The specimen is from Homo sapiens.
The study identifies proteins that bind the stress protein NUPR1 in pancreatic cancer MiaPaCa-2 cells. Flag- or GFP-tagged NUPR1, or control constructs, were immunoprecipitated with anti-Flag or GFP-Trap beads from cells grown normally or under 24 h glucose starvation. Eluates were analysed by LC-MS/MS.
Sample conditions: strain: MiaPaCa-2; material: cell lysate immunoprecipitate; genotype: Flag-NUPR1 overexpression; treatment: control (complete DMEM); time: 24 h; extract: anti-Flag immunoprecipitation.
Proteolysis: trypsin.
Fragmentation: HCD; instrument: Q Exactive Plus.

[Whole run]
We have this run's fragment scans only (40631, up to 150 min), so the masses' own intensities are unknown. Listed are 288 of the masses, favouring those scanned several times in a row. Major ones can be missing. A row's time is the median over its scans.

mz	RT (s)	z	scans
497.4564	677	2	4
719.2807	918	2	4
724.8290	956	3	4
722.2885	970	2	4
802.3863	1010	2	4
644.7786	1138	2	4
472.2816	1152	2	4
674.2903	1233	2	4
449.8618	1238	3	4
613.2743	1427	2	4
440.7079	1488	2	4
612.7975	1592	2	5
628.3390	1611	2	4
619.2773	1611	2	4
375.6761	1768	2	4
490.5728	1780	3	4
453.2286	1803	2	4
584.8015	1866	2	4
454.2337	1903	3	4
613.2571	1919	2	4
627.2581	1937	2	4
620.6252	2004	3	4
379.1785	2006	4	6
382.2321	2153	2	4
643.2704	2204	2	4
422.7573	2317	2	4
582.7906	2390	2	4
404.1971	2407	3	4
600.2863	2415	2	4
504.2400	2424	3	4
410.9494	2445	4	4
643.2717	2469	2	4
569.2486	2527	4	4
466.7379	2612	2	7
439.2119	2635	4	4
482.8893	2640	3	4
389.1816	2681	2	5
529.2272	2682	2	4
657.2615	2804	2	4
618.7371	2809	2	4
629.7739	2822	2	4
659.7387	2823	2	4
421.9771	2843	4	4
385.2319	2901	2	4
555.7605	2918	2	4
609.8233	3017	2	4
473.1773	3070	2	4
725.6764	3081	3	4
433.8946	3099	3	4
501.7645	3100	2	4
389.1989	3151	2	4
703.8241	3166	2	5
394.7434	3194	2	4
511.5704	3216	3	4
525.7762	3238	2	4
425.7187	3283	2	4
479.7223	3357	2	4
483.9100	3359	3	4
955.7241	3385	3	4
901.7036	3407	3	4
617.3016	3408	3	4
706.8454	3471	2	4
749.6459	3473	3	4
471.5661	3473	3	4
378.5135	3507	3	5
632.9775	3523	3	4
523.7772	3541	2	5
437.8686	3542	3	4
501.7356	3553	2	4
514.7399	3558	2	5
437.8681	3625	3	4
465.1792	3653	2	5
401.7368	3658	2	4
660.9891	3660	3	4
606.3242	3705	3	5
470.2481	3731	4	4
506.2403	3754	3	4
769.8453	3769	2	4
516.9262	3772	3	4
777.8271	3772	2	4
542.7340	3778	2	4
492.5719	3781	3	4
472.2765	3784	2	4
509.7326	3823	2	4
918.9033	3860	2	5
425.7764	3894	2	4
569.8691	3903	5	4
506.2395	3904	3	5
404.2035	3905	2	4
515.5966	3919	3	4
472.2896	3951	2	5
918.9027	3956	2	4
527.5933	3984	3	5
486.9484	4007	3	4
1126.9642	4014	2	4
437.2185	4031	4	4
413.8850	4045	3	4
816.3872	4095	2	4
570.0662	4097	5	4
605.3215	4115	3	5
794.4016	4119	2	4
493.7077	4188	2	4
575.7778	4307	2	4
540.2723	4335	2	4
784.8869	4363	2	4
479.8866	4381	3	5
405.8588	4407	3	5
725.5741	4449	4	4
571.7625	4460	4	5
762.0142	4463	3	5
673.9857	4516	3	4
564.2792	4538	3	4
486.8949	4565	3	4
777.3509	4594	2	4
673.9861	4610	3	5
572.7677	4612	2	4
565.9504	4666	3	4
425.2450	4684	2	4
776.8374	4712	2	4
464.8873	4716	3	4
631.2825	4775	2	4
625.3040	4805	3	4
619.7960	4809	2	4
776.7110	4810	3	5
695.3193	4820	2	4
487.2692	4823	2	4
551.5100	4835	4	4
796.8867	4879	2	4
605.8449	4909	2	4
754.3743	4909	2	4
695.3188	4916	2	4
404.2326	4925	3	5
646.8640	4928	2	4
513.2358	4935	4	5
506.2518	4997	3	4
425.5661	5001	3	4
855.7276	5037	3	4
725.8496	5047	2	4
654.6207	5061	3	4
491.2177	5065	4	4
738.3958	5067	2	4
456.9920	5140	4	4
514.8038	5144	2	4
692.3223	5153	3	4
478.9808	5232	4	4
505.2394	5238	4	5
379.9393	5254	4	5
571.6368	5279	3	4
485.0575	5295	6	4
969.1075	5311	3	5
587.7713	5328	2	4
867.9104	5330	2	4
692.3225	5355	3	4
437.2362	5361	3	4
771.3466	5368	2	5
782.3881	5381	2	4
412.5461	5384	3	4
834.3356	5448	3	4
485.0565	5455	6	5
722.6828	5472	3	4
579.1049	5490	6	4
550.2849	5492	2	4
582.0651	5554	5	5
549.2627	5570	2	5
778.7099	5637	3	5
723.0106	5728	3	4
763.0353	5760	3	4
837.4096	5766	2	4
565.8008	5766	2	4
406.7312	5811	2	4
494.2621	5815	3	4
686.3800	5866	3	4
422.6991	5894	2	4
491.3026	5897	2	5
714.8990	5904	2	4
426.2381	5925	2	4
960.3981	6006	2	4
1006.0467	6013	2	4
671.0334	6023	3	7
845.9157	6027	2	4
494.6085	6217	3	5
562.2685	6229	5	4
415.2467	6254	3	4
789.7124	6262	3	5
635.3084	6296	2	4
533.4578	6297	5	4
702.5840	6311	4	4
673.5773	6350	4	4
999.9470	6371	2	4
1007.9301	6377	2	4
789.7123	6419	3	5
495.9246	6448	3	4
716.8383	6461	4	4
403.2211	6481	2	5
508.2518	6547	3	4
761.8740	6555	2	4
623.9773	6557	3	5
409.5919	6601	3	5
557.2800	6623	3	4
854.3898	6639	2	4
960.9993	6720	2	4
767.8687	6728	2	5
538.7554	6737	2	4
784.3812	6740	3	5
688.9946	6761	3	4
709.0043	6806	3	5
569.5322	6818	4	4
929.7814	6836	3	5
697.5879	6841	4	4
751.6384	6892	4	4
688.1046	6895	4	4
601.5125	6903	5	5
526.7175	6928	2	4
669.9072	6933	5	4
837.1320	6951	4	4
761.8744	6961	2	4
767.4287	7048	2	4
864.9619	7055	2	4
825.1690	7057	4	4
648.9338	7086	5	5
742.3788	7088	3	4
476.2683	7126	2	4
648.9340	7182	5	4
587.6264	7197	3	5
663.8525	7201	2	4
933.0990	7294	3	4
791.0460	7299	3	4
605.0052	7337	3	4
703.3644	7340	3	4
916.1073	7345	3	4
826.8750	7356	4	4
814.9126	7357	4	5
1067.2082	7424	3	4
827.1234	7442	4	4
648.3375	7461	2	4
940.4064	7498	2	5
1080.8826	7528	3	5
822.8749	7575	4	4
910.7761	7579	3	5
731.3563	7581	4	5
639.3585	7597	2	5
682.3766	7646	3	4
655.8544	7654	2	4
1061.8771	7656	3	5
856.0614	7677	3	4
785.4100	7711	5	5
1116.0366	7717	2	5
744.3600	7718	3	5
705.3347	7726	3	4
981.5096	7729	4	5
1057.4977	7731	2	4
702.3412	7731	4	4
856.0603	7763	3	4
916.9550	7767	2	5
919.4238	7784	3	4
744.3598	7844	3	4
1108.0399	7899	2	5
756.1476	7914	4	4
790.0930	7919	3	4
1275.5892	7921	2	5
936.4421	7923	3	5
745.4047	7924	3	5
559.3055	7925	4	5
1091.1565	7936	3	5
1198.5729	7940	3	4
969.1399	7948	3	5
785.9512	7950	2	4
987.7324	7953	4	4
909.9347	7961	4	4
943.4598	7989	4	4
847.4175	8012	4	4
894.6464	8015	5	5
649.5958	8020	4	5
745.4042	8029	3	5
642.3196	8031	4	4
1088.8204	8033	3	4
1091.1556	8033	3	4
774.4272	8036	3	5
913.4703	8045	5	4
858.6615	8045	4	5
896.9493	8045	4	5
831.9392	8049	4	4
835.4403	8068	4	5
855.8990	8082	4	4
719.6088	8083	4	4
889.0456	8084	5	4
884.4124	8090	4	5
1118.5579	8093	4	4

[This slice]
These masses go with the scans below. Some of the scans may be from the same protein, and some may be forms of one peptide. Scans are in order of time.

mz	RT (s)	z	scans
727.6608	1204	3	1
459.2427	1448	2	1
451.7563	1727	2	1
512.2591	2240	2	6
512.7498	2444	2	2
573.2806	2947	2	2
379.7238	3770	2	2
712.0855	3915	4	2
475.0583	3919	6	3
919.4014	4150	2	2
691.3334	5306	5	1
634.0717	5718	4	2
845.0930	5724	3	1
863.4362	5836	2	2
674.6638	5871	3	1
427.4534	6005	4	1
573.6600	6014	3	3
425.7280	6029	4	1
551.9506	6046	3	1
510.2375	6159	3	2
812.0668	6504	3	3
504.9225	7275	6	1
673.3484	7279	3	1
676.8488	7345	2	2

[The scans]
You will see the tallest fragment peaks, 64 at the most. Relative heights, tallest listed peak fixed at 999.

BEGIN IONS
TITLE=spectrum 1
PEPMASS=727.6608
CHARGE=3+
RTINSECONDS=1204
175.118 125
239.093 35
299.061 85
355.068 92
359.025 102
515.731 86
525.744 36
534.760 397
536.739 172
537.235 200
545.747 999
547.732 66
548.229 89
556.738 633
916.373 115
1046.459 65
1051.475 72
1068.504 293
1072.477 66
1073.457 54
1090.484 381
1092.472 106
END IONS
Best candidate: none found

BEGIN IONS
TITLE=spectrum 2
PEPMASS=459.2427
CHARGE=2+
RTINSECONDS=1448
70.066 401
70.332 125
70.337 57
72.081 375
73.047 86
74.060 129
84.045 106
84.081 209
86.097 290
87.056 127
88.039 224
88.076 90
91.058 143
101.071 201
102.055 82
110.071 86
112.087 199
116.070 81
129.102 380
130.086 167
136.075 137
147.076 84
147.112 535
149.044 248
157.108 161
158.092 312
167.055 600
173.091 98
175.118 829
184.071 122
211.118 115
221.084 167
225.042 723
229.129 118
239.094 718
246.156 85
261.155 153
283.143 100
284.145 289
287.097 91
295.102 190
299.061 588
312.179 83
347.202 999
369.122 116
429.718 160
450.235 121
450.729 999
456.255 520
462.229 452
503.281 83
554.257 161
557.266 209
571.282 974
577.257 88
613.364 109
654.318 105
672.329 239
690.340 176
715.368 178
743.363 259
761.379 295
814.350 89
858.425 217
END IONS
Best candidate: RALDDTAR
How sure: very strong
Protein: Lamin-B1 (LMNB1, P20700)
Peak labels: 347.202 = y3, 450.729 = prec-NH3²⁺, 571.282 = b5, 175.118 = y1, 456.255 = b4, 462.229 = y4, 158.092 = y1-NH3, 761.379 = y7, 86.097 = L/I immonium, 743.363 = b7, 672.329 = b6, 88.039 = D immonium, 112.087 = R-NH3 immonium, 715.368 = a7, 690.340 = y6, 554.257 = b5-NH3, 157.108 = y1-H2O, 74.060 = T immonium, 450.235 = prec-H2O²⁺, 229.129 = y2-NH3, 211.118 = b2-NH3, 654.318 = b6-H2O, 173.091 = int(TA), 577.257 = y5, 246.156 = y2

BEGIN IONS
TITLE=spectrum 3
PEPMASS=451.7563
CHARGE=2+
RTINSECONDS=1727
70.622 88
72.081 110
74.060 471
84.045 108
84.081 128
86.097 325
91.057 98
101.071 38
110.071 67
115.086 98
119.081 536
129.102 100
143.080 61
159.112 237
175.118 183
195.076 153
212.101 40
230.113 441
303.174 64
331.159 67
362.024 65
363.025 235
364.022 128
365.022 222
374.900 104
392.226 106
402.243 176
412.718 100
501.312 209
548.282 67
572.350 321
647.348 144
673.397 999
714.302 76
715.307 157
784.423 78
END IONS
Best candidate: TQTAVVQR
How sure: very strong
Protein: Flotillin-2 (FLOT2, Q14254)
Peak labels: 673.397 = y6, 74.060 = a1, 230.113 = b2, 572.350 = y5, 501.312 = y4, 175.118 = y1, 402.243 = y3, 72.081 = V immonium, 84.045 = Q-NH3 immonium, 392.226 = y7-H2O²⁺, 784.423 = y7-NH3, 331.159 = b3, 303.174 = y2, 212.101 = b2-H2O, 101.071 = Q immonium

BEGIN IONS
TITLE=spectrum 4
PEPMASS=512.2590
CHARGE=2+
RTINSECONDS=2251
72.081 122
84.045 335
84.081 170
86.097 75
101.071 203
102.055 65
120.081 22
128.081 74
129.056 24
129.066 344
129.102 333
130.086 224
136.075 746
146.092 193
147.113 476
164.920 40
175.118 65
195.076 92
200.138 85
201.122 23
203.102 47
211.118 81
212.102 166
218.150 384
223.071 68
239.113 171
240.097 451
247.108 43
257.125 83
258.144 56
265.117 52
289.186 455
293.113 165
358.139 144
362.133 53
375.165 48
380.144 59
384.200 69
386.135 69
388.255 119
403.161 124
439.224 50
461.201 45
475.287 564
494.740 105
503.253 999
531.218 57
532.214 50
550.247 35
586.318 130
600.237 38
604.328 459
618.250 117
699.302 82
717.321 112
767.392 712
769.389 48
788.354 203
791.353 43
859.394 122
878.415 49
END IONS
Best candidate: QQYESVAAK
How sure: very strong
Protein: Vimentin (VIM, P08670)
Peak labels: 503.253 = prec-H2O²⁺, 136.075 = Y immonium, 767.392 = y7, 475.287 = y5, 147.113 = y1, 604.328 = y6, 289.186 = y3, 240.097 = b2-NH3, 218.150 = y2, 84.045 = E-H2O immonium, 129.102 = y1-H2O, 130.086 = y1-NH3, 101.071 = a1, 788.354 = b7-H2O, 239.113 = b2-H2O, 84.081 = K-NH3 immonium, 293.113 = int(YE), 586.318 = y6-H2O, 403.161 = b3-NH3, 72.081 = V immonium, 859.394 = b8-H2O, 388.255 = y4, 618.250 = b5-H2O, 717.321 = b6-H2O, 200.138 = y2-H2O, 257.125 = b2, 384.200 = y7²⁺, 102.055 = E immonium, 380.144 = int(YES), 531.218 = b4-H2O, 258.144 = int(SVA), 362.133 = int(YES-H2O), 265.117 = int(YE-CO), 439.224 = y8-H2O²⁺, 201.122 = y2-NH3

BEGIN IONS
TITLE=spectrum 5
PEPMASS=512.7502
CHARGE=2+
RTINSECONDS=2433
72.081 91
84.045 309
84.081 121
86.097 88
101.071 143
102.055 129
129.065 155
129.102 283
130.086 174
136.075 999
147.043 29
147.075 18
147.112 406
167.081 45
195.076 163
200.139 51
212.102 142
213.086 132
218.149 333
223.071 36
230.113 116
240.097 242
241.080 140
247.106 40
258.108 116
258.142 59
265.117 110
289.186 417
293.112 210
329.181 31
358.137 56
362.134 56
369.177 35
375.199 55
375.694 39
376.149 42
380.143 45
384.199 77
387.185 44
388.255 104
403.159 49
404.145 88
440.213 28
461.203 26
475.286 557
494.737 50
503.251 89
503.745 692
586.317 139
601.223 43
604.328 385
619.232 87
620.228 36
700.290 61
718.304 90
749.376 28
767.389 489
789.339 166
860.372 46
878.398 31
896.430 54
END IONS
Against scan 4, the neutral mass is about 0.98 Da heavier. Shared peaks include that scan's y1, y2, y3, y4, y5, y6, y7 and y7²⁺. Moved by the same mass: scan 4's b2 to 258.108.
Best candidate: QQ[+0.9840]YESVAAK
How sure: very strong
Protein: Vimentin (VIM, P08670)
Peak labels: 136.075 = Y immonium, 503.745 = prec-H2O²⁺, 475.286 = y5, 767.389 = y7, 289.186 = y3, 147.112 = y1, 604.328 = y6, 218.149 = y2, 84.045 = E-H2O immonium, 129.102 = y1-H2O, 240.097 = b2-H2O, 293.112 = int(Q[+0.9840]Y), 130.086 = y1-NH3, 789.339 = b7-H2O, 101.071 = a1, 241.080 = b2-NH3, 586.317 = y6-H2O, 102.055 = E immonium, 84.081 = K-NH3 immonium, 258.108 = b2, 230.113 = a2, 265.117 = int(Q[+0.9840]Y-CO), 388.255 = y4, 72.081 = V immonium, 718.304 = b6-H2O, 404.145 = b3-NH3, 619.232 = b5-H2O, 384.199 = y7²⁺, 258.142 = int(SVA), 362.134 = int(YES-H2O), 896.430 = y8, 200.139 = y2-H2O, 403.159 = b3-H2O, 860.372 = b8-H2O, 380.143 = int(YES), 387.185 = int(ESVA), 329.181 = int(SVAA), 749.376 = y7-H2O

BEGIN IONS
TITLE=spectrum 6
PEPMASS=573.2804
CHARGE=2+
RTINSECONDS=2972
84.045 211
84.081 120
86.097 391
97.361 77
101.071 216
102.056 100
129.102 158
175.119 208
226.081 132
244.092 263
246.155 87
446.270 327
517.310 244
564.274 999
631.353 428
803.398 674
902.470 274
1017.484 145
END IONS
Best candidate: QDVD[+57.0215]NASLAR
How sure: strong
Protein: Vimentin (VIM, P08670)
Peak labels: 564.274 = prec-H2O²⁺, 803.398 = y7, 631.353 = y6, 86.097 = L/I immonium, 446.270 = y4, 902.470 = y8, 244.092 = b2, 517.310 = y5, 101.071 = a1, 84.045 = Q-NH3 immonium, 175.119 = y1, 1017.484 = y9, 226.081 = b2-H2O, 246.155 = y2

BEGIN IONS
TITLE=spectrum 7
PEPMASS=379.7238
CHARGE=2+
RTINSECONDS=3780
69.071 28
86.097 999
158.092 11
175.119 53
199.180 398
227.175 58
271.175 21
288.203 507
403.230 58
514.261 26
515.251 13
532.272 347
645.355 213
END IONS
Best candidate: LIPGSSGK
How sure: strong
Protein: G protein-regulated inducer of neurite outgrowth 1 (GPRIN1, Q7Z2K8)
Peak labels: 86.097 = L/I immonium, 199.180 = a2, 532.272 = y6, 645.355 = y7, 227.175 = b2, 514.261 = y6-H2O, 515.251 = y6-NH3

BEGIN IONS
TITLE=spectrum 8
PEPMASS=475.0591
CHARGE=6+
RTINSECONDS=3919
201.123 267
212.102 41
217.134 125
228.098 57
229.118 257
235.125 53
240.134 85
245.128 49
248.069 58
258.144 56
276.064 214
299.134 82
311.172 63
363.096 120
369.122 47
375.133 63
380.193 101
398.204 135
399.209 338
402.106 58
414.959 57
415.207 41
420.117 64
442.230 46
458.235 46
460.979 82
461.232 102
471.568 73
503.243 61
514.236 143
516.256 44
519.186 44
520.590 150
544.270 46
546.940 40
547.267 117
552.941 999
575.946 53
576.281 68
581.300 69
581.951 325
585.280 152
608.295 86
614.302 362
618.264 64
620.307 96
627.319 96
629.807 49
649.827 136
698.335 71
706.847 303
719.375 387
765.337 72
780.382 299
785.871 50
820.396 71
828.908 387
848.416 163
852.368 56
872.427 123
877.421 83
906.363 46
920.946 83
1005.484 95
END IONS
Best candidate: VASASAGSC[+57.0215]DVPSPFNHRPGSHLDSHR
How sure: very strong
Protein: Drebrin (DBN1, Q16643)
Peak labels: 552.941 = y14³⁺, 828.908 = y14²⁺, 614.302 = y16³⁺, 399.209 = y3, 581.951 = y15³⁺, 706.847 = y12²⁺, 780.382 = y13²⁺, 201.123 = int(LD-CO), 229.118 = int(LD), 276.064 = int(C[+57.0215]D), 520.590 = y13³⁺, 514.236 = y4, 649.827 = y11²⁺, 398.204 = b5-H2O, 217.134 = int(PF-CO), 872.427 = y15²⁺, 363.096 = int(SC[+57.0215]D), 627.319 = y5, 1005.484 = y9, 240.134 = b3-H2O, 920.946 = y16²⁺, 471.568 = y12³⁺, 698.335 = y12-NH3²⁺, 820.396 = y14-NH3²⁺, 581.300 = y10²⁺, 420.117 = int(GSC[+57.0215]D), 375.133 = int(C[+57.0215]DV), 311.172 = b4-H2O, 503.243 = y9²⁺, 248.069 = int(SC[+57.0215]), 258.144 = b3, 245.128 = int(PF), 906.363 = b10, 544.270 = b7

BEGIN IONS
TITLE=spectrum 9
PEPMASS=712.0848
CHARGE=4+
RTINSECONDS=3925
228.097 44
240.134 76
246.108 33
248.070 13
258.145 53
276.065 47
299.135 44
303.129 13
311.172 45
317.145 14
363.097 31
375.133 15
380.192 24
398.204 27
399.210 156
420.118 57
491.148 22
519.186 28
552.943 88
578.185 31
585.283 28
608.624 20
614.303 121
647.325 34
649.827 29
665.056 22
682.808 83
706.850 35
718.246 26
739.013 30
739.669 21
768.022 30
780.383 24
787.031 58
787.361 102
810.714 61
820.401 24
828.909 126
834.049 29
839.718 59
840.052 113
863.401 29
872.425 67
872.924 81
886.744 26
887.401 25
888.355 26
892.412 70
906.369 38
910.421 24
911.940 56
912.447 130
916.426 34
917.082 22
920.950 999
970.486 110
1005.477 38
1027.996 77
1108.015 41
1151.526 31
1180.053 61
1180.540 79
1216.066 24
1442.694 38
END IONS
The same neutral mass as scan 8, at another charge and at about the same time. Shared peaks include scan 8's y11²⁺, y12²⁺, y13²⁺, y14²⁺, y14³⁺, y15²⁺, y16²⁺ and y16³⁺.
Best candidate: VASASAGSC[+57.0215]DVPSPFNHRPGSHLDSHR
How sure: very strong
Protein: Drebrin (DBN1, Q16643)
Peak labels: 920.950 = y16²⁺, 399.210 = y3, 912.447 = y16-NH3²⁺, 828.909 = y14²⁺, 614.303 = y16³⁺, 840.052 = y23³⁺+i, 970.486 = y17²⁺, 787.361 = y21³⁺+i, 552.943 = y14³⁺, 872.924 = y15²⁺+i, 1027.996 = y18²⁺, 240.134 = b3-H2O, 892.412 = y25³⁺, 872.425 = y15²⁺, 810.714 = y22³⁺, 1180.053 = y21²⁺, 839.718 = y23³⁺, 787.031 = y21³⁺, 420.118 = int(GSC[+57.0215]D), 911.940 = y16-H2O²⁺, 258.145 = b3, 276.065 = int(C[+57.0215]D), 311.172 = b4-H2O, 228.097 = int(SAS-H2O), 1108.015 = y19²⁺, 1005.477 = y9, 906.369 = b10, 706.850 = y12²⁺, 647.325 = y17³⁺, 246.108 = int(SAS), 363.097 = int(SC[+57.0215]D), 1151.526 = y20²⁺, 739.013 = y19³⁺, 768.022 = y20³⁺, 863.401 = y24³⁺, 649.827 = y11²⁺, 398.204 = b5-H2O, 888.355 = b10-H2O, 820.401 = y14-NH3²⁺, 780.383 = y13²⁺, 375.133 = int(C[+57.0215]DV), 317.145 = int(ASAS), 248.070 = int(SC[+57.0215]), 303.129 = int(SAGS)

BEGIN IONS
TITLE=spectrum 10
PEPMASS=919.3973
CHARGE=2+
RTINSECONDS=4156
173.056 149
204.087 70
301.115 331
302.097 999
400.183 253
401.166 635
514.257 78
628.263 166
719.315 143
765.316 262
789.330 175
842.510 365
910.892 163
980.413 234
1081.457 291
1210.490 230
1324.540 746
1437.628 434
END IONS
Best candidate: DGQ[+0.9840]VINETSQHHDDLE
How sure: very strong
Protein: Vimentin (VIM, P08670)
Peak labels: 302.097 = b3, 1324.540 = y11, 401.166 = b4, 1437.628 = y12, 1081.457 = y9, 765.316 = y6, 980.413 = y8, 1210.490 = y10, 789.330 = b14²⁺, 628.263 = y5, 910.892 = prec-NH3²⁺, 173.056 = b2, 719.315 = y12²⁺, 514.257 = b5

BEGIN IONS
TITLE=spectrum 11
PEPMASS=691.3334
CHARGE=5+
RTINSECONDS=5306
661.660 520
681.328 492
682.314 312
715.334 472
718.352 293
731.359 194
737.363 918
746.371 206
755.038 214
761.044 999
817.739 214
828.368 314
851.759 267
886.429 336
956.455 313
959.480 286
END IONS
Best candidate: unknown

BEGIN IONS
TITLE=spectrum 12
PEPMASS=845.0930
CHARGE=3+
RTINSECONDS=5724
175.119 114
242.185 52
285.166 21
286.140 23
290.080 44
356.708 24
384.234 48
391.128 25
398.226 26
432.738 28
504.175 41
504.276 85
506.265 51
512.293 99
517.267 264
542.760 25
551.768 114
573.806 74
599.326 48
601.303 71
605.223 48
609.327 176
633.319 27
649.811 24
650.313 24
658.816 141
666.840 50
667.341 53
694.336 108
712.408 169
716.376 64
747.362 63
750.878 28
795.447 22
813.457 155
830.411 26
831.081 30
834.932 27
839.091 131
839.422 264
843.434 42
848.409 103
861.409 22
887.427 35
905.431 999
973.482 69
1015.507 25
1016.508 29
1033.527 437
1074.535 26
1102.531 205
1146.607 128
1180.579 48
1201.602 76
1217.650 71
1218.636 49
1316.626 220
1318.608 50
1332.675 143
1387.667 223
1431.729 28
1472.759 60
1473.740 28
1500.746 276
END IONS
Best candidate: RQVQSLTC[+57.0215]EVDALKGTNESLER
How sure: very strong
Protein: Vimentin (VIM, P08670)
Peak labels: 905.431 = y8, 1033.527 = y9, 1500.746 = b13, 839.422 = prec-NH3³⁺, 517.267 = y9²⁺, 1387.667 = b12, 1316.626 = b11, 1102.531 = b9, 609.327 = y11²⁺, 712.408 = b6, 813.457 = b7, 1332.675 = y12, 658.816 = b11²⁺, 839.091 = prec-H2O³⁺, 1146.607 = y10, 175.119 = y1, 551.768 = b9²⁺, 694.336 = b12²⁺, 848.409 = y7, 512.293 = b4, 504.276 = y4, 1201.602 = b10, 573.806 = y10²⁺, 1217.650 = y11, 601.303 = b10²⁺, 973.482 = b8, 716.376 = y13²⁺, 747.362 = y6, 1472.759 = a13, 667.341 = y12²⁺+i, 242.185 = int(LK), 666.840 = y12²⁺, 1180.579 = y21-NH3²⁺, 384.234 = b3, 599.326 = b5, 290.080 = int(C[+57.0215]E), 843.434 = b15²⁺, 504.175 = int(C[+57.0215]EVD), 887.427 = y8-H2O, 1016.508 = y9-NH3, 1431.729 = y13, 750.878 = b13²⁺, 633.319 = y5, 398.226 = b7-H2O²⁺, 1074.535 = a9, 391.128 = int(TC[+57.0215]E), 542.760 = b9-H2O²⁺, 1015.507 = b18²⁺, 650.313 = b11-H2O²⁺+i, 649.811 = b11-H2O²⁺, 356.708 = b6²⁺, 286.140 = int(VDA), 795.447 = b7-H2O, 285.166 = b2

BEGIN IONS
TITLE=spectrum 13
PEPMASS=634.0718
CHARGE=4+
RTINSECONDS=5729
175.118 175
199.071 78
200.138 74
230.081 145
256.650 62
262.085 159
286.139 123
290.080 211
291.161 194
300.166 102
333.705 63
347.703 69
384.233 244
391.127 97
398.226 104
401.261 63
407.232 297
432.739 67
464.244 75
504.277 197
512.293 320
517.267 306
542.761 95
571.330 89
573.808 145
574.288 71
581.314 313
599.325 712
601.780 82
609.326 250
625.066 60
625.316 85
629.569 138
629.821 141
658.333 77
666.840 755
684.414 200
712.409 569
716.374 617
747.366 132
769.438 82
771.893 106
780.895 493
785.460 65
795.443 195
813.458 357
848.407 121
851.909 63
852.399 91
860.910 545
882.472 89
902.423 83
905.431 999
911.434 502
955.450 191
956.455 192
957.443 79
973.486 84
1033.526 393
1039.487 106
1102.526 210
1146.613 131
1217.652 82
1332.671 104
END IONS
Same neutral mass as scan 12, in a different charge state and at about the same time. Shared peaks include that scan's y9²⁺, y10, y10²⁺, y11, y11²⁺, y12, y12²⁺ and y13²⁺.
Best candidate: RQVQSLTC[+57.0215]EVDALKGTNESLER
How sure: very strong
Protein: Vimentin (VIM, P08670)
Peak labels: 905.431 = y8, 666.840 = y12²⁺, 599.325 = b5, 716.374 = y13²⁺, 712.409 = b6, 860.910 = y15²⁺, 911.434 = y16²⁺, 780.895 = y14²⁺, 1033.526 = y9, 813.458 = b7, 512.293 = b4, 581.314 = b5-H2O, 517.267 = y9²⁺, 407.232 = b7²⁺, 609.326 = y11²⁺, 384.233 = b3, 290.080 = int(C[+57.0215]E), 1102.526 = b9, 684.414 = a6, 504.277 = y4, 795.443 = b7-H2O, 291.161 = b5-H2O²⁺, 956.455 = b8-NH3, 175.118 = y1, 262.085 = int(TC[+57.0215]), 573.808 = y10²⁺, 629.821 = prec-NH3⁴⁺, 629.569 = prec-H2O⁴⁺, 747.366 = y6, 1146.613 = y10, 286.139 = int(VDA), 848.407 = y7, 771.893 = y14-H2O²⁺, 1332.671 = y12, 398.226 = b7-H2O²⁺, 300.166 = b5²⁺, 391.127 = int(TC[+57.0215]E), 542.761 = b9-H2O²⁺, 852.399 = y15-NH3²⁺, 571.330 = a5, 973.486 = b8, 902.423 = y16-H2O²⁺, 1217.652 = y11, 658.333 = y12-NH3²⁺, 347.703 = b6-H2O²⁺, 785.460 = a7, 851.909 = y15-H2O²⁺, 256.650 = b4²⁺

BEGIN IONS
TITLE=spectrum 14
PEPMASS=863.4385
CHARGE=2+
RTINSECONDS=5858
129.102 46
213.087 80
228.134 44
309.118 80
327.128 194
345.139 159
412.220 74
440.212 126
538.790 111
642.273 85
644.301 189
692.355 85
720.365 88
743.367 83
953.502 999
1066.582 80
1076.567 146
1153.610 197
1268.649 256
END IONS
Best candidate: ETNLDSLPLVDTH[+57.0215]SK
How sure: weak
Alternative assignments: ETNLDSLPLVD[+57.0215]THSK, very weak
These differ only in where the modification sits.
Protein: Vimentin (VIM, P08670), if the peptide is right
Peak labels (best match): 953.502 = y8, 1268.649 = y11, 1153.610 = y10, 327.128 = b3-H2O, 644.301 = y5, 345.139 = b3, 440.212 = b4-H2O, 720.365 = int(PLVDTH[+57.0215]), 642.273 = b6-H2O, 743.367 = y6, 1066.582 = y9, 213.087 = b2-H2O, 129.102 = y1-H2O, 228.134 = int(NL)

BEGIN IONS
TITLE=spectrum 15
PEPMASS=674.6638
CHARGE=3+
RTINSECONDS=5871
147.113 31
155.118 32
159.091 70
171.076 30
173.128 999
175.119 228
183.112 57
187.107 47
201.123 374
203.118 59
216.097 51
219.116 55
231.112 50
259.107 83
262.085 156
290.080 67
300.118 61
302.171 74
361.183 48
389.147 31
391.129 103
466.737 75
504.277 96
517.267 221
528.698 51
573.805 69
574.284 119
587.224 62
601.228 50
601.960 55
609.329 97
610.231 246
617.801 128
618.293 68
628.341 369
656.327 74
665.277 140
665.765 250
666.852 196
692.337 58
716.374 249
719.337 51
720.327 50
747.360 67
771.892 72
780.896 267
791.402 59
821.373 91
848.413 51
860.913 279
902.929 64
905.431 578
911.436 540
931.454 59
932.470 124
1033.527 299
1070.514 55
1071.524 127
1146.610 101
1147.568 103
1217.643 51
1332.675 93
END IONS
Compared with scan 12, this peptide measures about 511.29 Da lighter. Recurring here: that scan's y9, y9²⁺, y10, y10²⁺, y11, y11²⁺, y12 and y13²⁺. Moved by the same mass: that scan's b6 to 201.123 (b2 here), b7 to 302.171 (b3 here).
Best candidate: SLTC[+57.0215]EVDALKGTNESLER
How sure: very strong
Protein: Vimentin (VIM, P08670)
Peak labels: 173.128 = a2, 905.431 = y8, 911.436 = y16²⁺, 201.123 = b2, 1033.527 = y9, 860.913 = y15²⁺, 780.896 = y14²⁺, 716.374 = y13²⁺, 175.119 = y1, 517.267 = y9²⁺, 262.085 = int(TC[+57.0215]), 391.129 = int(TC[+57.0215]E), 1146.610 = y10, 609.329 = y11²⁺, 504.277 = y4, 1332.675 = y12, 302.171 = b3, 771.892 = y14-H2O²⁺, 573.805 = y10²⁺, 290.080 = int(C[+57.0215]E), 747.360 = y6, 902.929 = y16-NH3²⁺, 183.112 = b2-H2O, 848.413 = y7, 216.097 = int(TN), 1217.643 = y11, 389.147 = int(C[+57.0215]EV)

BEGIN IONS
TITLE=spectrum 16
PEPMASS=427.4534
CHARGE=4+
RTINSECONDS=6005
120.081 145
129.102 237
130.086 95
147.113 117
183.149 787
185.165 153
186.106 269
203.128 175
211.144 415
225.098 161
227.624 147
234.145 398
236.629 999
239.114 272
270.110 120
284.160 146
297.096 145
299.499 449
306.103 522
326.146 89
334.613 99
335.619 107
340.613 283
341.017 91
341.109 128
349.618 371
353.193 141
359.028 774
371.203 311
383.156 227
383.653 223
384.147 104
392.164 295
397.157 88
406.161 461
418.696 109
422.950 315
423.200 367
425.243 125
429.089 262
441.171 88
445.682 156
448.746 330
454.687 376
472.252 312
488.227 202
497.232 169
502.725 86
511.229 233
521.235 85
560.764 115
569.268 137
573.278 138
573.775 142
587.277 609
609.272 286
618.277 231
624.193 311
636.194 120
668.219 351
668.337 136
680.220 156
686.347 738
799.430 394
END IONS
Best candidate: ETNLDSLPLVDTHSK with a calcium ion in place of two protons (+37.947 Da); the site is not settled
How sure: strong
Protein: Vimentin (VIM, P08670)
Peak labels: 236.629 = y4²⁺, 686.347 = y6, 587.277 = y5, 299.499 = y8³⁺, 234.145 = y2, 799.430 = y7, 423.200 = prec-NH3⁴⁺, 448.746 = y8²⁺, 422.950 = prec-H2O⁴⁺, 472.252 = y4, 371.203 = y3, 186.106 = y3²⁺, 129.102 = y1-H2O, 680.220 = b6-H2O, 227.624 = y4-H2O²⁺, 353.193 = y3-H2O, 569.268 = y5-H2O, 668.337 = y6-H2O, 425.243 = int(PLVD), 147.113 = y1, 130.086 = y1-NH3, 326.146 = int(THS), 441.171 = int(DTHS)

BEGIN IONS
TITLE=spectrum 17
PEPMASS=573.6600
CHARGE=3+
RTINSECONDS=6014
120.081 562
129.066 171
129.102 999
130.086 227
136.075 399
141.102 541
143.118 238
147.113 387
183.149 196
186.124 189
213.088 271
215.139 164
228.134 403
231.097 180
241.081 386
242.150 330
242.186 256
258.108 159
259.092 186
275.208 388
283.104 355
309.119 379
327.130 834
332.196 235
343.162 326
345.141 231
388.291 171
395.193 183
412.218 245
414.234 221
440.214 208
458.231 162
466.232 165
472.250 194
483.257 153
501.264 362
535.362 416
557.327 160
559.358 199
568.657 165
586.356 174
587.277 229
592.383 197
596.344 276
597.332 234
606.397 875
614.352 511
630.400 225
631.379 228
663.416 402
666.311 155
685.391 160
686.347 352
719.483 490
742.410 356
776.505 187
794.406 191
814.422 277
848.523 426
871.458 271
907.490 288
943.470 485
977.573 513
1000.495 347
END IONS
Best candidate: K[+57.0215]VESLQEEIAFLKK
How sure: weak
Alternative assignments: [+57.0215]-KVESLQEEIAFLKK, very weak; KVE[+57.0215]SLQEEIAFLKK, very weak
These differ only in where the modification sits.
Protein: Vimentin (VIM, P08670), if the peptide is right
Peak labels (best match): 129.102 = y1-H2O, 606.397 = y5, 120.081 = F immonium, 977.573 = y8, 614.352 = b5, 719.483 = y6, 848.523 = y7, 535.362 = y4, 275.208 = y2, 147.113 = y1, 501.264 = b4, 742.410 = b6, 1000.495 = b8, 596.344 = b5-H2O, 871.458 = b7, 332.196 = int(IAF), 130.086 = y1-NH3, 414.234 = b3, 586.356 = a5, 388.291 = y3, 483.257 = b4-H2O

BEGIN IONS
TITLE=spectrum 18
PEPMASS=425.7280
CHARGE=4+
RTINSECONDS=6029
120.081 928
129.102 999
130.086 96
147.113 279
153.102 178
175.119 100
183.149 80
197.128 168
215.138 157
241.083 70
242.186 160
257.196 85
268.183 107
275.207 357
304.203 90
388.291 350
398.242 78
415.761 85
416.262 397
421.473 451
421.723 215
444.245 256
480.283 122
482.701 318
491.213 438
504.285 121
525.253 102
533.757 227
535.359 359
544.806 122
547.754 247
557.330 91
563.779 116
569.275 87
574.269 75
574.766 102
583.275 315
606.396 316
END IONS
Best candidate: KVESLQEEIAFLKK, carrying a calcium ion in place of two protons (+37.947 Da) at an undetermined site
How sure: strong
Protein: Vimentin (VIM, P08670)
Peak labels: 129.102 = y1-H2O, 120.081 = F immonium, 421.473 = prec-NH3⁴⁺, 491.213 = b8²⁺, 535.359 = y4, 275.207 = y2, 388.291 = y3, 482.701 = b8-NH3²⁺, 606.396 = y5, 583.275 = b10²⁺, 147.113 = y1, 444.245 = b4, 547.754 = b9²⁺, 421.723 = prec-NH3⁴⁺+i, 242.186 = int(LK), 563.779 = y9-NH3²⁺, 268.183 = y4²⁺, 574.766 = b10-H2O²⁺+i, 130.086 = y1-NH3, 557.330 = b5, 257.196 = y2-H2O, 415.761 = y7-H2O²⁺, 574.269 = b10-H2O²⁺

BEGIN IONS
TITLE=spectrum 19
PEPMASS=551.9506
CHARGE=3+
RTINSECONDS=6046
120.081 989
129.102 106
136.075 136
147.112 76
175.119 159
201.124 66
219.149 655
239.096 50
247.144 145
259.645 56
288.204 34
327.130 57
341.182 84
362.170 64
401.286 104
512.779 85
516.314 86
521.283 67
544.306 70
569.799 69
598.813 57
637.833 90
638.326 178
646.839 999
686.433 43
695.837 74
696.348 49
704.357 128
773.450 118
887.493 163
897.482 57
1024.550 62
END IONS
Best candidate: FVDPGNHNSGIDLLR
How sure: very strong
Protein: Claudin domain-containing protein 1 (CLDND1, Q9NY35)
Peak labels: 646.839 = y12²⁺, 120.081 = F immonium, 219.149 = a2, 638.326 = y12-NH3²⁺, 887.493 = y8, 175.119 = y1, 247.144 = b2, 704.357 = y13²⁺, 773.450 = y7, 401.286 = y3, 637.833 = y12-H2O²⁺, 516.314 = y4, 512.779 = y9²⁺, 695.837 = y13-NH3²⁺, 569.799 = y10²⁺, 362.170 = b3, 1024.550 = y9, 288.204 = y2

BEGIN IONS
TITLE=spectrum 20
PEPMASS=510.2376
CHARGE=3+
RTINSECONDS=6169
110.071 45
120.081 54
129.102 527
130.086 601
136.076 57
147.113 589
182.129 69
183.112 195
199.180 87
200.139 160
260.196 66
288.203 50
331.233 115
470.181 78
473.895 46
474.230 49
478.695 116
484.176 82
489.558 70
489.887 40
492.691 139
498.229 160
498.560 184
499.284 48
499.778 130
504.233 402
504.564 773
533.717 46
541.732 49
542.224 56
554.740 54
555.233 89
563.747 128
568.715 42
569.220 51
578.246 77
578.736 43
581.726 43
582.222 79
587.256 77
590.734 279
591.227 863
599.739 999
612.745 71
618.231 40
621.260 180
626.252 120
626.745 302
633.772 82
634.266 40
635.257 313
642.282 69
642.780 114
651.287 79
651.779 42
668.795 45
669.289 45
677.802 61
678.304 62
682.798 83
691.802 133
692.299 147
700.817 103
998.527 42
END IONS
Best candidate: QVQSLTC[+57.0215]EVDALK with a calcium ion in place of two protons (+37.947 Da); the site is not settled
How sure: strong
Protein: Vimentin (VIM, P08670)
Peak labels: 504.564 = prec-NH3³⁺, 130.086 = y1-NH3, 147.113 = y1, 129.102 = y1-H2O, 504.233 = prec-H2O³⁺, 200.139 = a2, 331.233 = y3, 642.780 = y11-NH3²⁺, 700.817 = y12²⁺, 651.287 = y11²⁺, 587.256 = y10²⁺, 642.282 = y11-H2O²⁺, 260.196 = y2

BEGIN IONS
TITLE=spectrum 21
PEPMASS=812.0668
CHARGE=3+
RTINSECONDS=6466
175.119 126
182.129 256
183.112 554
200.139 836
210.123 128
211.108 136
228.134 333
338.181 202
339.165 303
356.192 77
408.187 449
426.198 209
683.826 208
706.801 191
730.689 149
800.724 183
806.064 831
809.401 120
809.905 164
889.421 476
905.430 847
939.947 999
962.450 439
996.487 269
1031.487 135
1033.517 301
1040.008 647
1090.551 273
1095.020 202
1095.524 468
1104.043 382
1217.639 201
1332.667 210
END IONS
Best candidate: QVQSLTC[+57.0215]E[+57.0215]VDALKGTNESLER
How sure: weak
Alternative assignments: QVQSLTC[+57.0215]EVDALKGTNE[+57.0215]SLER, very weak; QVQSLTC[+57.0215]EVDALKGTNESLE[+57.0215]R, very weak; QVQSLTC[+57.0215]EVD[+57.0215]ALKGTNESLER, very weak
These differ only in where the modification sits.
Protein: Vimentin (VIM, P08670), if the peptide is right
Peak labels (best match): 939.947 = y16²⁺, 905.430 = y8, 200.139 = a2, 806.064 = prec-H2O³⁺, 1040.008 = y18²⁺, 889.421 = y15²⁺, 1095.524 = y19-NH3²⁺, 1104.043 = y19²⁺, 228.134 = b2, 339.165 = b3-NH3, 1033.517 = y9, 996.487 = y17²⁺, 1332.667 = y12, 426.198 = b4-NH3, 338.181 = b3-H2O, 1095.020 = y19-H2O²⁺, 1217.639 = y11, 809.905 = y14²⁺+i, 211.108 = b2-NH3, 1031.487 = y18-NH3²⁺, 210.123 = b2-H2O, 175.119 = y1, 809.401 = y14²⁺, 356.192 = b3

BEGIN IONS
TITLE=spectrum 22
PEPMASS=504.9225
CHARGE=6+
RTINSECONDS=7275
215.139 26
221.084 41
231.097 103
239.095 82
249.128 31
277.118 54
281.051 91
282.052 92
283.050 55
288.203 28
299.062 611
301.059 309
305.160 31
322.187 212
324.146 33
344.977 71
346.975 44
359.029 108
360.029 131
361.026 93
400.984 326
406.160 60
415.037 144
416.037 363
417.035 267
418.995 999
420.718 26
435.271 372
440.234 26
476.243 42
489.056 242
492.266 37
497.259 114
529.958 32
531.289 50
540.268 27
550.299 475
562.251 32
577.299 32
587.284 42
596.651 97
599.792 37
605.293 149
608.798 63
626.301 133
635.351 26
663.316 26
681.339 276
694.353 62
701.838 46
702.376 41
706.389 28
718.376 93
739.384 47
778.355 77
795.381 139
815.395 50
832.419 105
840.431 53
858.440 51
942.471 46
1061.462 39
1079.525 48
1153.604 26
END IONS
Best candidate: AAC[+57.0215]QMFLGKTEAEIAHIALETLEGHQR
How sure: strong
Protein: Flotillin-1 (FLOT1, O75955)
Peak labels: 626.301 = y5, 497.259 = y4, 596.651 = y16³⁺, 840.431 = y7, 739.384 = y6, 476.243 = y8-H2O²⁺, 702.376 = y12²⁺, 492.266 = y13³⁺, 577.299 = y10²⁺, 529.958 = y14³⁺, 1153.604 = y10, 440.234 = y3, 420.718 = y7²⁺

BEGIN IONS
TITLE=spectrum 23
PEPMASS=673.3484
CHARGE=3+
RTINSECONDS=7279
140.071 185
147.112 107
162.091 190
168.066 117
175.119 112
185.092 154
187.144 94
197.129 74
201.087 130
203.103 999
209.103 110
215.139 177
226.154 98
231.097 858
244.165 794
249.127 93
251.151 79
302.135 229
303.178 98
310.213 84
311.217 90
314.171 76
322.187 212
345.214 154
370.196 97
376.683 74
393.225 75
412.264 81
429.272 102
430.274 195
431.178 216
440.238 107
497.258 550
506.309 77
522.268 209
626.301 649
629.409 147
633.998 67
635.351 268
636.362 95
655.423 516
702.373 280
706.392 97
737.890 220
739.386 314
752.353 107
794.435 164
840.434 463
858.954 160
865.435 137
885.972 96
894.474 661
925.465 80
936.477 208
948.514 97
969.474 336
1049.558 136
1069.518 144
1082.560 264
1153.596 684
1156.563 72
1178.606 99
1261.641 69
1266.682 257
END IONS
Compared with scan 22, this peptide measures about 1006.47 Da lighter. The peaks in common include that scan's y3, y4, y5, y6, y7, y10 and y12²⁺.
Best candidate: TEAEIAHIALETLEGHQR
How sure: very strong
Protein: Flotillin-1 (FLOT1, O75955)
Peak labels: 203.103 = a2, 231.097 = b2, 1153.596 = y10, 894.474 = y16²⁺, 626.301 = y5, 497.258 = y4, 840.434 = y7, 969.474 = y8, 739.386 = y6, 702.373 = y12²⁺, 1082.560 = y9, 1266.682 = y11, 302.135 = b3, 737.890 = y13²⁺, 431.178 = b4, 322.187 = int(IAH), 936.477 = b9, 215.139 = int(TL), 794.435 = y14²⁺, 858.954 = y15²⁺, 865.435 = b8, 1049.558 = b10, 201.087 = int(EA), 175.119 = y1, 209.103 = int(AH), 752.353 = b7, 440.238 = y3, 1178.606 = b11, 303.178 = y2, 370.196 = y6²⁺, 187.144 = int(TL-CO), 251.151 = int(HI), 314.171 = int(AEI), 393.225 = int(AHIA), 376.683 = b7²⁺, 197.129 = int(TL-H2O), 1261.641 = b12-H2O

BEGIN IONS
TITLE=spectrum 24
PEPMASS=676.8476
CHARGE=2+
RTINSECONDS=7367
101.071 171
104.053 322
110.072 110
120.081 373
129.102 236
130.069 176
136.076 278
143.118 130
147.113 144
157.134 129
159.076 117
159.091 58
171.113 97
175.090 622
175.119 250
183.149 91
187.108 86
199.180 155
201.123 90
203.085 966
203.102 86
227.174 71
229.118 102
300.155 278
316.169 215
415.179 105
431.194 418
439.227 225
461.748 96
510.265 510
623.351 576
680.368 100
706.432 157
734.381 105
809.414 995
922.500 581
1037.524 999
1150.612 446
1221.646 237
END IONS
Best candidate: MALDIE[+57.0215]IATYR
How sure: moderate
Protein: Vimentin (VIM, P08670) (or a close relative), if the peptide is right
Peak labels: 1037.524 = y8, 809.414 = y6, 203.085 = b2, 175.090 = a2, 922.500 = y7, 623.351 = y5, 510.265 = y4, 1150.612 = y9, 431.194 = b4, 104.053 = M immonium, 136.076 = Y immonium, 300.155 = int(IE[+57.0215]), 175.119 = y1, 1221.646 = y10, 439.227 = y3, 316.169 = b3, 415.179 = int(DIE[+57.0215]), 229.118 = int(LD), 461.748 = y7²⁺, 201.123 = int(LD-CO)

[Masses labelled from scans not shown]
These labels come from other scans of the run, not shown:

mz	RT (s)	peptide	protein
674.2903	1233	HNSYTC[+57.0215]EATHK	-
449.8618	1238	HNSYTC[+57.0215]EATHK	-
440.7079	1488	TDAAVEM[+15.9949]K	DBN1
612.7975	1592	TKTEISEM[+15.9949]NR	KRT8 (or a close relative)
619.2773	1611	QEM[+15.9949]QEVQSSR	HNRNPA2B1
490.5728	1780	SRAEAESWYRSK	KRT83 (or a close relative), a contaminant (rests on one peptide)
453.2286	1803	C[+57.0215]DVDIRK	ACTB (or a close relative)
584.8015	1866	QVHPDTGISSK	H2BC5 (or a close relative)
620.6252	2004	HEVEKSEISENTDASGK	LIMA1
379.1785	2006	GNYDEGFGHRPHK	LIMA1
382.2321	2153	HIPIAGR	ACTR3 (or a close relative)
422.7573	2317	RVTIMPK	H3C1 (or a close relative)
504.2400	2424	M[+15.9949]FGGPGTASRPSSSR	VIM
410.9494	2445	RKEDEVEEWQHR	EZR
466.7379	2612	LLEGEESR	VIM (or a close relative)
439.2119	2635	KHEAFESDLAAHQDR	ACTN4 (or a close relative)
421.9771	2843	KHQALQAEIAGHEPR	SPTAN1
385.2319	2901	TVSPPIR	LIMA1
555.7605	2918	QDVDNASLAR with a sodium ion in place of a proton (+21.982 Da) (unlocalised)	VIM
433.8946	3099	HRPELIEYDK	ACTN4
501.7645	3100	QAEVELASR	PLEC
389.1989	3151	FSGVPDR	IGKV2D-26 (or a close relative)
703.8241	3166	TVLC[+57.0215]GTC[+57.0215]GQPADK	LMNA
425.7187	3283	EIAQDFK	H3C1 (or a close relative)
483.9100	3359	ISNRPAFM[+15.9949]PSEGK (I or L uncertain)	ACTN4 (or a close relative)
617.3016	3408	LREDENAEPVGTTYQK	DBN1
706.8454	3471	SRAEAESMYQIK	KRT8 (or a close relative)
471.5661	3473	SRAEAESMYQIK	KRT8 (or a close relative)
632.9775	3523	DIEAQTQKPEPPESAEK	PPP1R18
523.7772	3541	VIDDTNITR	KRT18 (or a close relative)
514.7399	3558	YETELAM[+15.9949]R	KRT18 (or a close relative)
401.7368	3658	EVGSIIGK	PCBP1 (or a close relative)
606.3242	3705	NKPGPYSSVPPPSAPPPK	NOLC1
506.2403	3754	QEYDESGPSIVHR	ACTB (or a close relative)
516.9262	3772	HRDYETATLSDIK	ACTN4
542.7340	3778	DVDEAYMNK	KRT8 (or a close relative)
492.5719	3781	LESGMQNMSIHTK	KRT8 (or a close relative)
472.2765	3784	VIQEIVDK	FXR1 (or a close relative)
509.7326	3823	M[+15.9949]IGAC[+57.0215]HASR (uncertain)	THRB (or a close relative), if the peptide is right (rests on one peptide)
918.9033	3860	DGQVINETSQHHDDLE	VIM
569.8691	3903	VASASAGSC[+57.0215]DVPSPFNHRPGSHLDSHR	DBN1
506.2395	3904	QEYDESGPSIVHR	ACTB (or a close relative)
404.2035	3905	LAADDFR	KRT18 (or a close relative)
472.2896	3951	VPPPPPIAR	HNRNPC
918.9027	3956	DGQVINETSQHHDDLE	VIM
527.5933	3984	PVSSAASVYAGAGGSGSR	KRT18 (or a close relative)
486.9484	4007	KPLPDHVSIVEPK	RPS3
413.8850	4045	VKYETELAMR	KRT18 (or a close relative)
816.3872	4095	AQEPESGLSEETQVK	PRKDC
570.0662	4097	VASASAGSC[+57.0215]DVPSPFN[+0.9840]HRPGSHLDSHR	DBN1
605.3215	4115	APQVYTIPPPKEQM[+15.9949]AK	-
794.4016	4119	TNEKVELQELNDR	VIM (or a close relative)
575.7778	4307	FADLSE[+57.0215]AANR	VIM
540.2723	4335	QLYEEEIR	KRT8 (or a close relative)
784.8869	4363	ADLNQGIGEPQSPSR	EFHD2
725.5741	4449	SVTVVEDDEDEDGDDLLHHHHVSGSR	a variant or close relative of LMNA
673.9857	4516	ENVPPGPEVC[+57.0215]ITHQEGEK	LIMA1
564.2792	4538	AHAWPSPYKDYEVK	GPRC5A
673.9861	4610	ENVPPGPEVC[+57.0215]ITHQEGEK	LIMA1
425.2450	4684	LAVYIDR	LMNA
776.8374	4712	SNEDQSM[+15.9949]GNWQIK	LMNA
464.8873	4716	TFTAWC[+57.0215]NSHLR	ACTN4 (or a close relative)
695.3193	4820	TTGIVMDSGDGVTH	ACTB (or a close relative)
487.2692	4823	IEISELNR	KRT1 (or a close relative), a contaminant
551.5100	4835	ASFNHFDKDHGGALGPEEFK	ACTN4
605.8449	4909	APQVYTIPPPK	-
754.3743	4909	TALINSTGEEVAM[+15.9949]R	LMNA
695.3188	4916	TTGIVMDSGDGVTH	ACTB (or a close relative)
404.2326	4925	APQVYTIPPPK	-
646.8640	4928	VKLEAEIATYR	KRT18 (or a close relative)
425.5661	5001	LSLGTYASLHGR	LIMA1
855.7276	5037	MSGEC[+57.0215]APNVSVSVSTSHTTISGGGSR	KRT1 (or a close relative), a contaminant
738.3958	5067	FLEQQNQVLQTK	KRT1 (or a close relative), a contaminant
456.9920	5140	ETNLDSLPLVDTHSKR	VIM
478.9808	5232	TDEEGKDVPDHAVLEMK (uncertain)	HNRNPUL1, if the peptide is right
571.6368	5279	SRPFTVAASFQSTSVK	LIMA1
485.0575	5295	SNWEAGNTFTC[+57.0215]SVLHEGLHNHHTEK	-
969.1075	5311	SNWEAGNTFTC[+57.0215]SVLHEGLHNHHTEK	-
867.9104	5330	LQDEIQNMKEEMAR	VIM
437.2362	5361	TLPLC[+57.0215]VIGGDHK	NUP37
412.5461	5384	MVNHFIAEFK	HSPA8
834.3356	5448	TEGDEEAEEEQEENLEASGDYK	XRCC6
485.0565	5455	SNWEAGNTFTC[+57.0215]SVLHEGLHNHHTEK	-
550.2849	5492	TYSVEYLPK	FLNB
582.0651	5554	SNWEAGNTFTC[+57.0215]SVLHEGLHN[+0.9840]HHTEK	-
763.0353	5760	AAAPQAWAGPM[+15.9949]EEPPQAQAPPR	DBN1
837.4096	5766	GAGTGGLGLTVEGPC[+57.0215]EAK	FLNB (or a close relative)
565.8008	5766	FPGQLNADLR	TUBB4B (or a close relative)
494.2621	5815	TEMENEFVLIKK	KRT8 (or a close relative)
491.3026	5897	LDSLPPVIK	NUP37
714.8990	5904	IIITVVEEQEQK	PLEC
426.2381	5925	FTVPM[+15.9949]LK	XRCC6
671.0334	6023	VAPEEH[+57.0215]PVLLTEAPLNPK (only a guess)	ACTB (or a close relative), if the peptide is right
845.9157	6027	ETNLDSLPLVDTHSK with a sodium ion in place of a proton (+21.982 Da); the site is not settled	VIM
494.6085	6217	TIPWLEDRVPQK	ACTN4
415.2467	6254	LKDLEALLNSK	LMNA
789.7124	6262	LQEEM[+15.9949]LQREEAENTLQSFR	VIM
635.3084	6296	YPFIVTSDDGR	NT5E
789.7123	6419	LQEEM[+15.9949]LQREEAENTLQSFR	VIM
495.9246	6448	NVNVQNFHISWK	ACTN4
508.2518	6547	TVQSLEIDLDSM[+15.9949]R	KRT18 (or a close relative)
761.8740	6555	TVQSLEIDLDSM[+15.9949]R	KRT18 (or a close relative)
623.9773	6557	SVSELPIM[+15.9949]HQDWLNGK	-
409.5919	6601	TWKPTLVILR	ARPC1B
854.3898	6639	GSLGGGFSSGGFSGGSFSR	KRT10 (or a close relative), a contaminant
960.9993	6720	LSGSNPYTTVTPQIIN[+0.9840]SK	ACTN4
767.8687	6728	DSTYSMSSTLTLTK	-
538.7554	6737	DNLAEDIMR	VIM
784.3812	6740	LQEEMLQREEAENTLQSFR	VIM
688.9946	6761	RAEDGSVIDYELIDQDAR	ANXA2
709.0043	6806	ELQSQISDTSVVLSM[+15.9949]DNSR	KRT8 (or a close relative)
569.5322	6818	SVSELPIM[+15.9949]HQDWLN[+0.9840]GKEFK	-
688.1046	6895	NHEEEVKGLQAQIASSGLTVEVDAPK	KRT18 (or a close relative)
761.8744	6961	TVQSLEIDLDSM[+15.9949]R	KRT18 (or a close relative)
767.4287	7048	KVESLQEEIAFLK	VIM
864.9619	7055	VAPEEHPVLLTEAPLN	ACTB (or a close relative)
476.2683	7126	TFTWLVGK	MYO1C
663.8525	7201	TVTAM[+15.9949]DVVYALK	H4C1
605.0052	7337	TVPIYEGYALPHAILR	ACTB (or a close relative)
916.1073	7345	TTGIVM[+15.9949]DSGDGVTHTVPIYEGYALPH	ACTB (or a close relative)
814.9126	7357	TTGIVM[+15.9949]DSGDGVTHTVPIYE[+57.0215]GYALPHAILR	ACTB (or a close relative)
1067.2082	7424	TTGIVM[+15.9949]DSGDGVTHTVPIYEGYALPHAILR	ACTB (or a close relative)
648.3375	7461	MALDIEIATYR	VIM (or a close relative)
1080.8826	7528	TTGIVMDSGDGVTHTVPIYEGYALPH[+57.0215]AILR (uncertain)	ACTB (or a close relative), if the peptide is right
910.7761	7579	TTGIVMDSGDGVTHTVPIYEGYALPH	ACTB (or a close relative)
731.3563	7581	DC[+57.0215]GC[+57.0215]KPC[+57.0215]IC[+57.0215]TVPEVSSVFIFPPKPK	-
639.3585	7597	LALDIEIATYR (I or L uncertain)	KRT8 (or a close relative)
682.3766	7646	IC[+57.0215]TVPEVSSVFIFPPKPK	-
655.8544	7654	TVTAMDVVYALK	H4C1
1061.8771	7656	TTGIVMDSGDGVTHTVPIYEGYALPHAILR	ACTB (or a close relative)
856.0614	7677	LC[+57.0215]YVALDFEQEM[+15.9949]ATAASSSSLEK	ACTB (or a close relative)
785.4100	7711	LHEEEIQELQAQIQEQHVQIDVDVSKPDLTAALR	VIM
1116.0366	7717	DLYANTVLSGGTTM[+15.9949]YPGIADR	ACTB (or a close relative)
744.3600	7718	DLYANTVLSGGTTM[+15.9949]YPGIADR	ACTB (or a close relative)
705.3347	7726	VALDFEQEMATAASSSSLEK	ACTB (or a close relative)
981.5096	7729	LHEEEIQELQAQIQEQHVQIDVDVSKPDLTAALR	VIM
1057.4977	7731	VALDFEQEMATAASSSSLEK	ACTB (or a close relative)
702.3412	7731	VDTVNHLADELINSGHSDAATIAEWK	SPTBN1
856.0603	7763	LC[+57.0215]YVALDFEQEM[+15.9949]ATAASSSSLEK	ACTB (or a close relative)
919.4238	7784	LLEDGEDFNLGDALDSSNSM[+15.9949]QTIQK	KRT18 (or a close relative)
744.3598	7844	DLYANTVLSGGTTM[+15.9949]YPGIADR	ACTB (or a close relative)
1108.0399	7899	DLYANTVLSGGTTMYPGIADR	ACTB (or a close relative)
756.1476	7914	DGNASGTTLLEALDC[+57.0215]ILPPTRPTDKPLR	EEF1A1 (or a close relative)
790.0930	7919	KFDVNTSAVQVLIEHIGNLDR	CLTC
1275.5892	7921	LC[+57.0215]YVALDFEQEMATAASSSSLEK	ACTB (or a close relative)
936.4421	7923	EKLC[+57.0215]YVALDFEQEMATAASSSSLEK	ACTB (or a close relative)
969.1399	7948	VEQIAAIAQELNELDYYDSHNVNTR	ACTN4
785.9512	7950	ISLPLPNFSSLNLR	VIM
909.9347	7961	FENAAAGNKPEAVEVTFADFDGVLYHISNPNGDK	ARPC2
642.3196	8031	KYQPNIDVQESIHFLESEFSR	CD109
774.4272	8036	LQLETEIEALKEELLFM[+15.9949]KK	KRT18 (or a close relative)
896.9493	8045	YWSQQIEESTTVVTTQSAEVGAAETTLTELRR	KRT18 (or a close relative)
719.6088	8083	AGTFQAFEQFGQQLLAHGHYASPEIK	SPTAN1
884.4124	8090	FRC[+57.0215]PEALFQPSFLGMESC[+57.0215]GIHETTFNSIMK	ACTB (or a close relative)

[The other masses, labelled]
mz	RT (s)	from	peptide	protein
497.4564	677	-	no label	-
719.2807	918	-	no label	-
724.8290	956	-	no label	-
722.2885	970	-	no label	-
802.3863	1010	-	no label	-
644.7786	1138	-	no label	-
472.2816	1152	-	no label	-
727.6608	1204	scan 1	no label	-
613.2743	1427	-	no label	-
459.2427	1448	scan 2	RALDDTAR	LMNB1
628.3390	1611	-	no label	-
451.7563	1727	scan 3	TQTAVVQR	FLOT2
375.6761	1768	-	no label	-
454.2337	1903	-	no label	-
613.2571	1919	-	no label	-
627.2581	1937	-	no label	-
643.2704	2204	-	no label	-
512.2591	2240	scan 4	QQYESVAAK	VIM
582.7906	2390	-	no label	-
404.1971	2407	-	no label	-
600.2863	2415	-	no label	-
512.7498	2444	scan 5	QQ[+0.9840]YESVAAK	VIM
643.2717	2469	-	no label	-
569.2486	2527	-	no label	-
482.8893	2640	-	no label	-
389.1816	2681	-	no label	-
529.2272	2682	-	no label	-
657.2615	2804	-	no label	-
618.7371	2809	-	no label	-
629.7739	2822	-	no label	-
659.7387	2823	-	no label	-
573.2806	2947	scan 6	QDVD[+57.0215]NASLAR	VIM
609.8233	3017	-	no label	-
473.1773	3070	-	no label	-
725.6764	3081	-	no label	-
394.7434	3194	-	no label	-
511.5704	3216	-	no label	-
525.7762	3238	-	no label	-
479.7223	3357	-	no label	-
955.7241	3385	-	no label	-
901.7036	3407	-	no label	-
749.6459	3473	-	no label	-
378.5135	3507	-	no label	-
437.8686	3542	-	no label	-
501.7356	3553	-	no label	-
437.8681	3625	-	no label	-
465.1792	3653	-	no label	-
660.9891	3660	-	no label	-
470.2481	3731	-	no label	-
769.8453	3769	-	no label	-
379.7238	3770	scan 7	LIPGSSGK	GPRIN1
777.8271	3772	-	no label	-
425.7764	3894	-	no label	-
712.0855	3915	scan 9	VASASAGSC[+57.0215]DVPSPFNHRPGSHLDSHR	DBN1
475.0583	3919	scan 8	VASASAGSC[+57.0215]DVPSPFNHRPGSHLDSHR	DBN1
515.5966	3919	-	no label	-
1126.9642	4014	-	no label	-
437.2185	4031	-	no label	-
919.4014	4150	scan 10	DGQ[+0.9840]VINETSQHHDDLE	VIM
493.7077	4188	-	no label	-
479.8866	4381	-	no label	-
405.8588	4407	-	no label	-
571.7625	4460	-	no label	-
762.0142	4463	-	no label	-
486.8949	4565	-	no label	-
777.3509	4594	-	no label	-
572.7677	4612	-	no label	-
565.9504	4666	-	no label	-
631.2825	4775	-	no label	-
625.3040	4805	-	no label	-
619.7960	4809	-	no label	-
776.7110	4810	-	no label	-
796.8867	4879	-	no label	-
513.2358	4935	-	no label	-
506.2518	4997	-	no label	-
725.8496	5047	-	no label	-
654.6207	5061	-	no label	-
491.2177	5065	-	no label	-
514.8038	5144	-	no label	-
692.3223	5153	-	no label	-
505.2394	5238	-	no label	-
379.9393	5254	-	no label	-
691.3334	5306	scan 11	no label	-
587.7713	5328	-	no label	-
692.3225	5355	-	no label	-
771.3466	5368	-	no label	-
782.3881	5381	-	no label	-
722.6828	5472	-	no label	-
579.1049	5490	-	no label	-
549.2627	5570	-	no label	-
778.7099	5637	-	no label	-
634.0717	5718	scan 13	RQVQSLTC[+57.0215]EVDALKGTNESLER	VIM
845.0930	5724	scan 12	RQVQSLTC[+57.0215]EVDALKGTNESLER	VIM
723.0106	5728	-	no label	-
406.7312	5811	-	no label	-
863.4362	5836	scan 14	ETNLDSLPLVDTH[+57.0215]SK (only a guess)	VIM, if the peptide is right
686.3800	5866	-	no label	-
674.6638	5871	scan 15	SLTC[+57.0215]EVDALKGTNESLER	VIM
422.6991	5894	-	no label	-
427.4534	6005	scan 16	ETNLDSLPLVDTHSK, carrying a calcium ion in place of two protons (+37.947 Da) at an undetermined site	VIM
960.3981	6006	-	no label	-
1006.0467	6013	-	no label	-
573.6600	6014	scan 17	K[+57.0215]VESLQEEIAFLKK (only a guess)	VIM, if the peptide is right
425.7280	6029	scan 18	KVESLQEEIAFLKK, carrying a calcium ion in place of two protons (+37.947 Da) at an undetermined site	VIM
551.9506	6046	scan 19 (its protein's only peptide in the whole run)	FVDPGNHNSGIDLLR	CLDND1 (rests on one peptide)
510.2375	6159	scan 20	QVQSLTC[+57.0215]EVDALK with a calcium ion in place of two protons (+37.947 Da); the site is not settled	VIM
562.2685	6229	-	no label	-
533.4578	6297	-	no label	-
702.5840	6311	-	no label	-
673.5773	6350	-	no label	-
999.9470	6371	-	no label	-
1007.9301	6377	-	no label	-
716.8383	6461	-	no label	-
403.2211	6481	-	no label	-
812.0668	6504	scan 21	QVQSLTC[+57.0215]E[+57.0215]VDALKGTNESLER (only a guess)	VIM, if the peptide is right
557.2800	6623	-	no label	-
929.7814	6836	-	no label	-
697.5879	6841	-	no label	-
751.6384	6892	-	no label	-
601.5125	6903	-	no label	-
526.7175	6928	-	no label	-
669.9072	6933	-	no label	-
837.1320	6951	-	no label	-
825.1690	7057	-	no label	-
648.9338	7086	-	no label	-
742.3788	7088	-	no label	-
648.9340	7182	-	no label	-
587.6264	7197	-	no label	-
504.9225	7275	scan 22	AAC[+57.0215]QMFLGKTEAEIAHIALETLEGHQR	FLOT1
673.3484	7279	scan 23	TEAEIAHIALETLEGHQR	FLOT1
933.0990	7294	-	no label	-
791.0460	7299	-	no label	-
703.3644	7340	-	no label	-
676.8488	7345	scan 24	MALDIE[+57.0215]IATYR (uncertain)	VIM (or a close relative), if the peptide is right
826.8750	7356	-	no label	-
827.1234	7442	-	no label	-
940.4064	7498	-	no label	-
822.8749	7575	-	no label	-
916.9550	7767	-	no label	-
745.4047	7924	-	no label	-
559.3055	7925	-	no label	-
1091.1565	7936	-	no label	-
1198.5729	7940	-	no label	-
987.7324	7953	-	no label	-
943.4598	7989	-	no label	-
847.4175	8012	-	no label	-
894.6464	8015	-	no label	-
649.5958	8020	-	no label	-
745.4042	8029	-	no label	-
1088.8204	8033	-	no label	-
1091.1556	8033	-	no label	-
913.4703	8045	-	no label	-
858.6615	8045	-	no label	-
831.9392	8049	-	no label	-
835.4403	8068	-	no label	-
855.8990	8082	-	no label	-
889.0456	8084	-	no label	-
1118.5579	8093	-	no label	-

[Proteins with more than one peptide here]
- Scans 4, 5, 6, 10, 12, 13, 15, 16, 18 and 20: 8 peptides of Vimentin (VIM, P08670). These scans cover residues 208-217, 223-236, 274-282, 321-342, 425-439 and 451-466 of its 466 residues. Scans 14, 17, 21 and 24 may belong here too.
- Scans 22 and 23: 2 peptides of Flotillin-1 (FLOT1, O75955). These scans cover residues 83-109 of its 427 residues.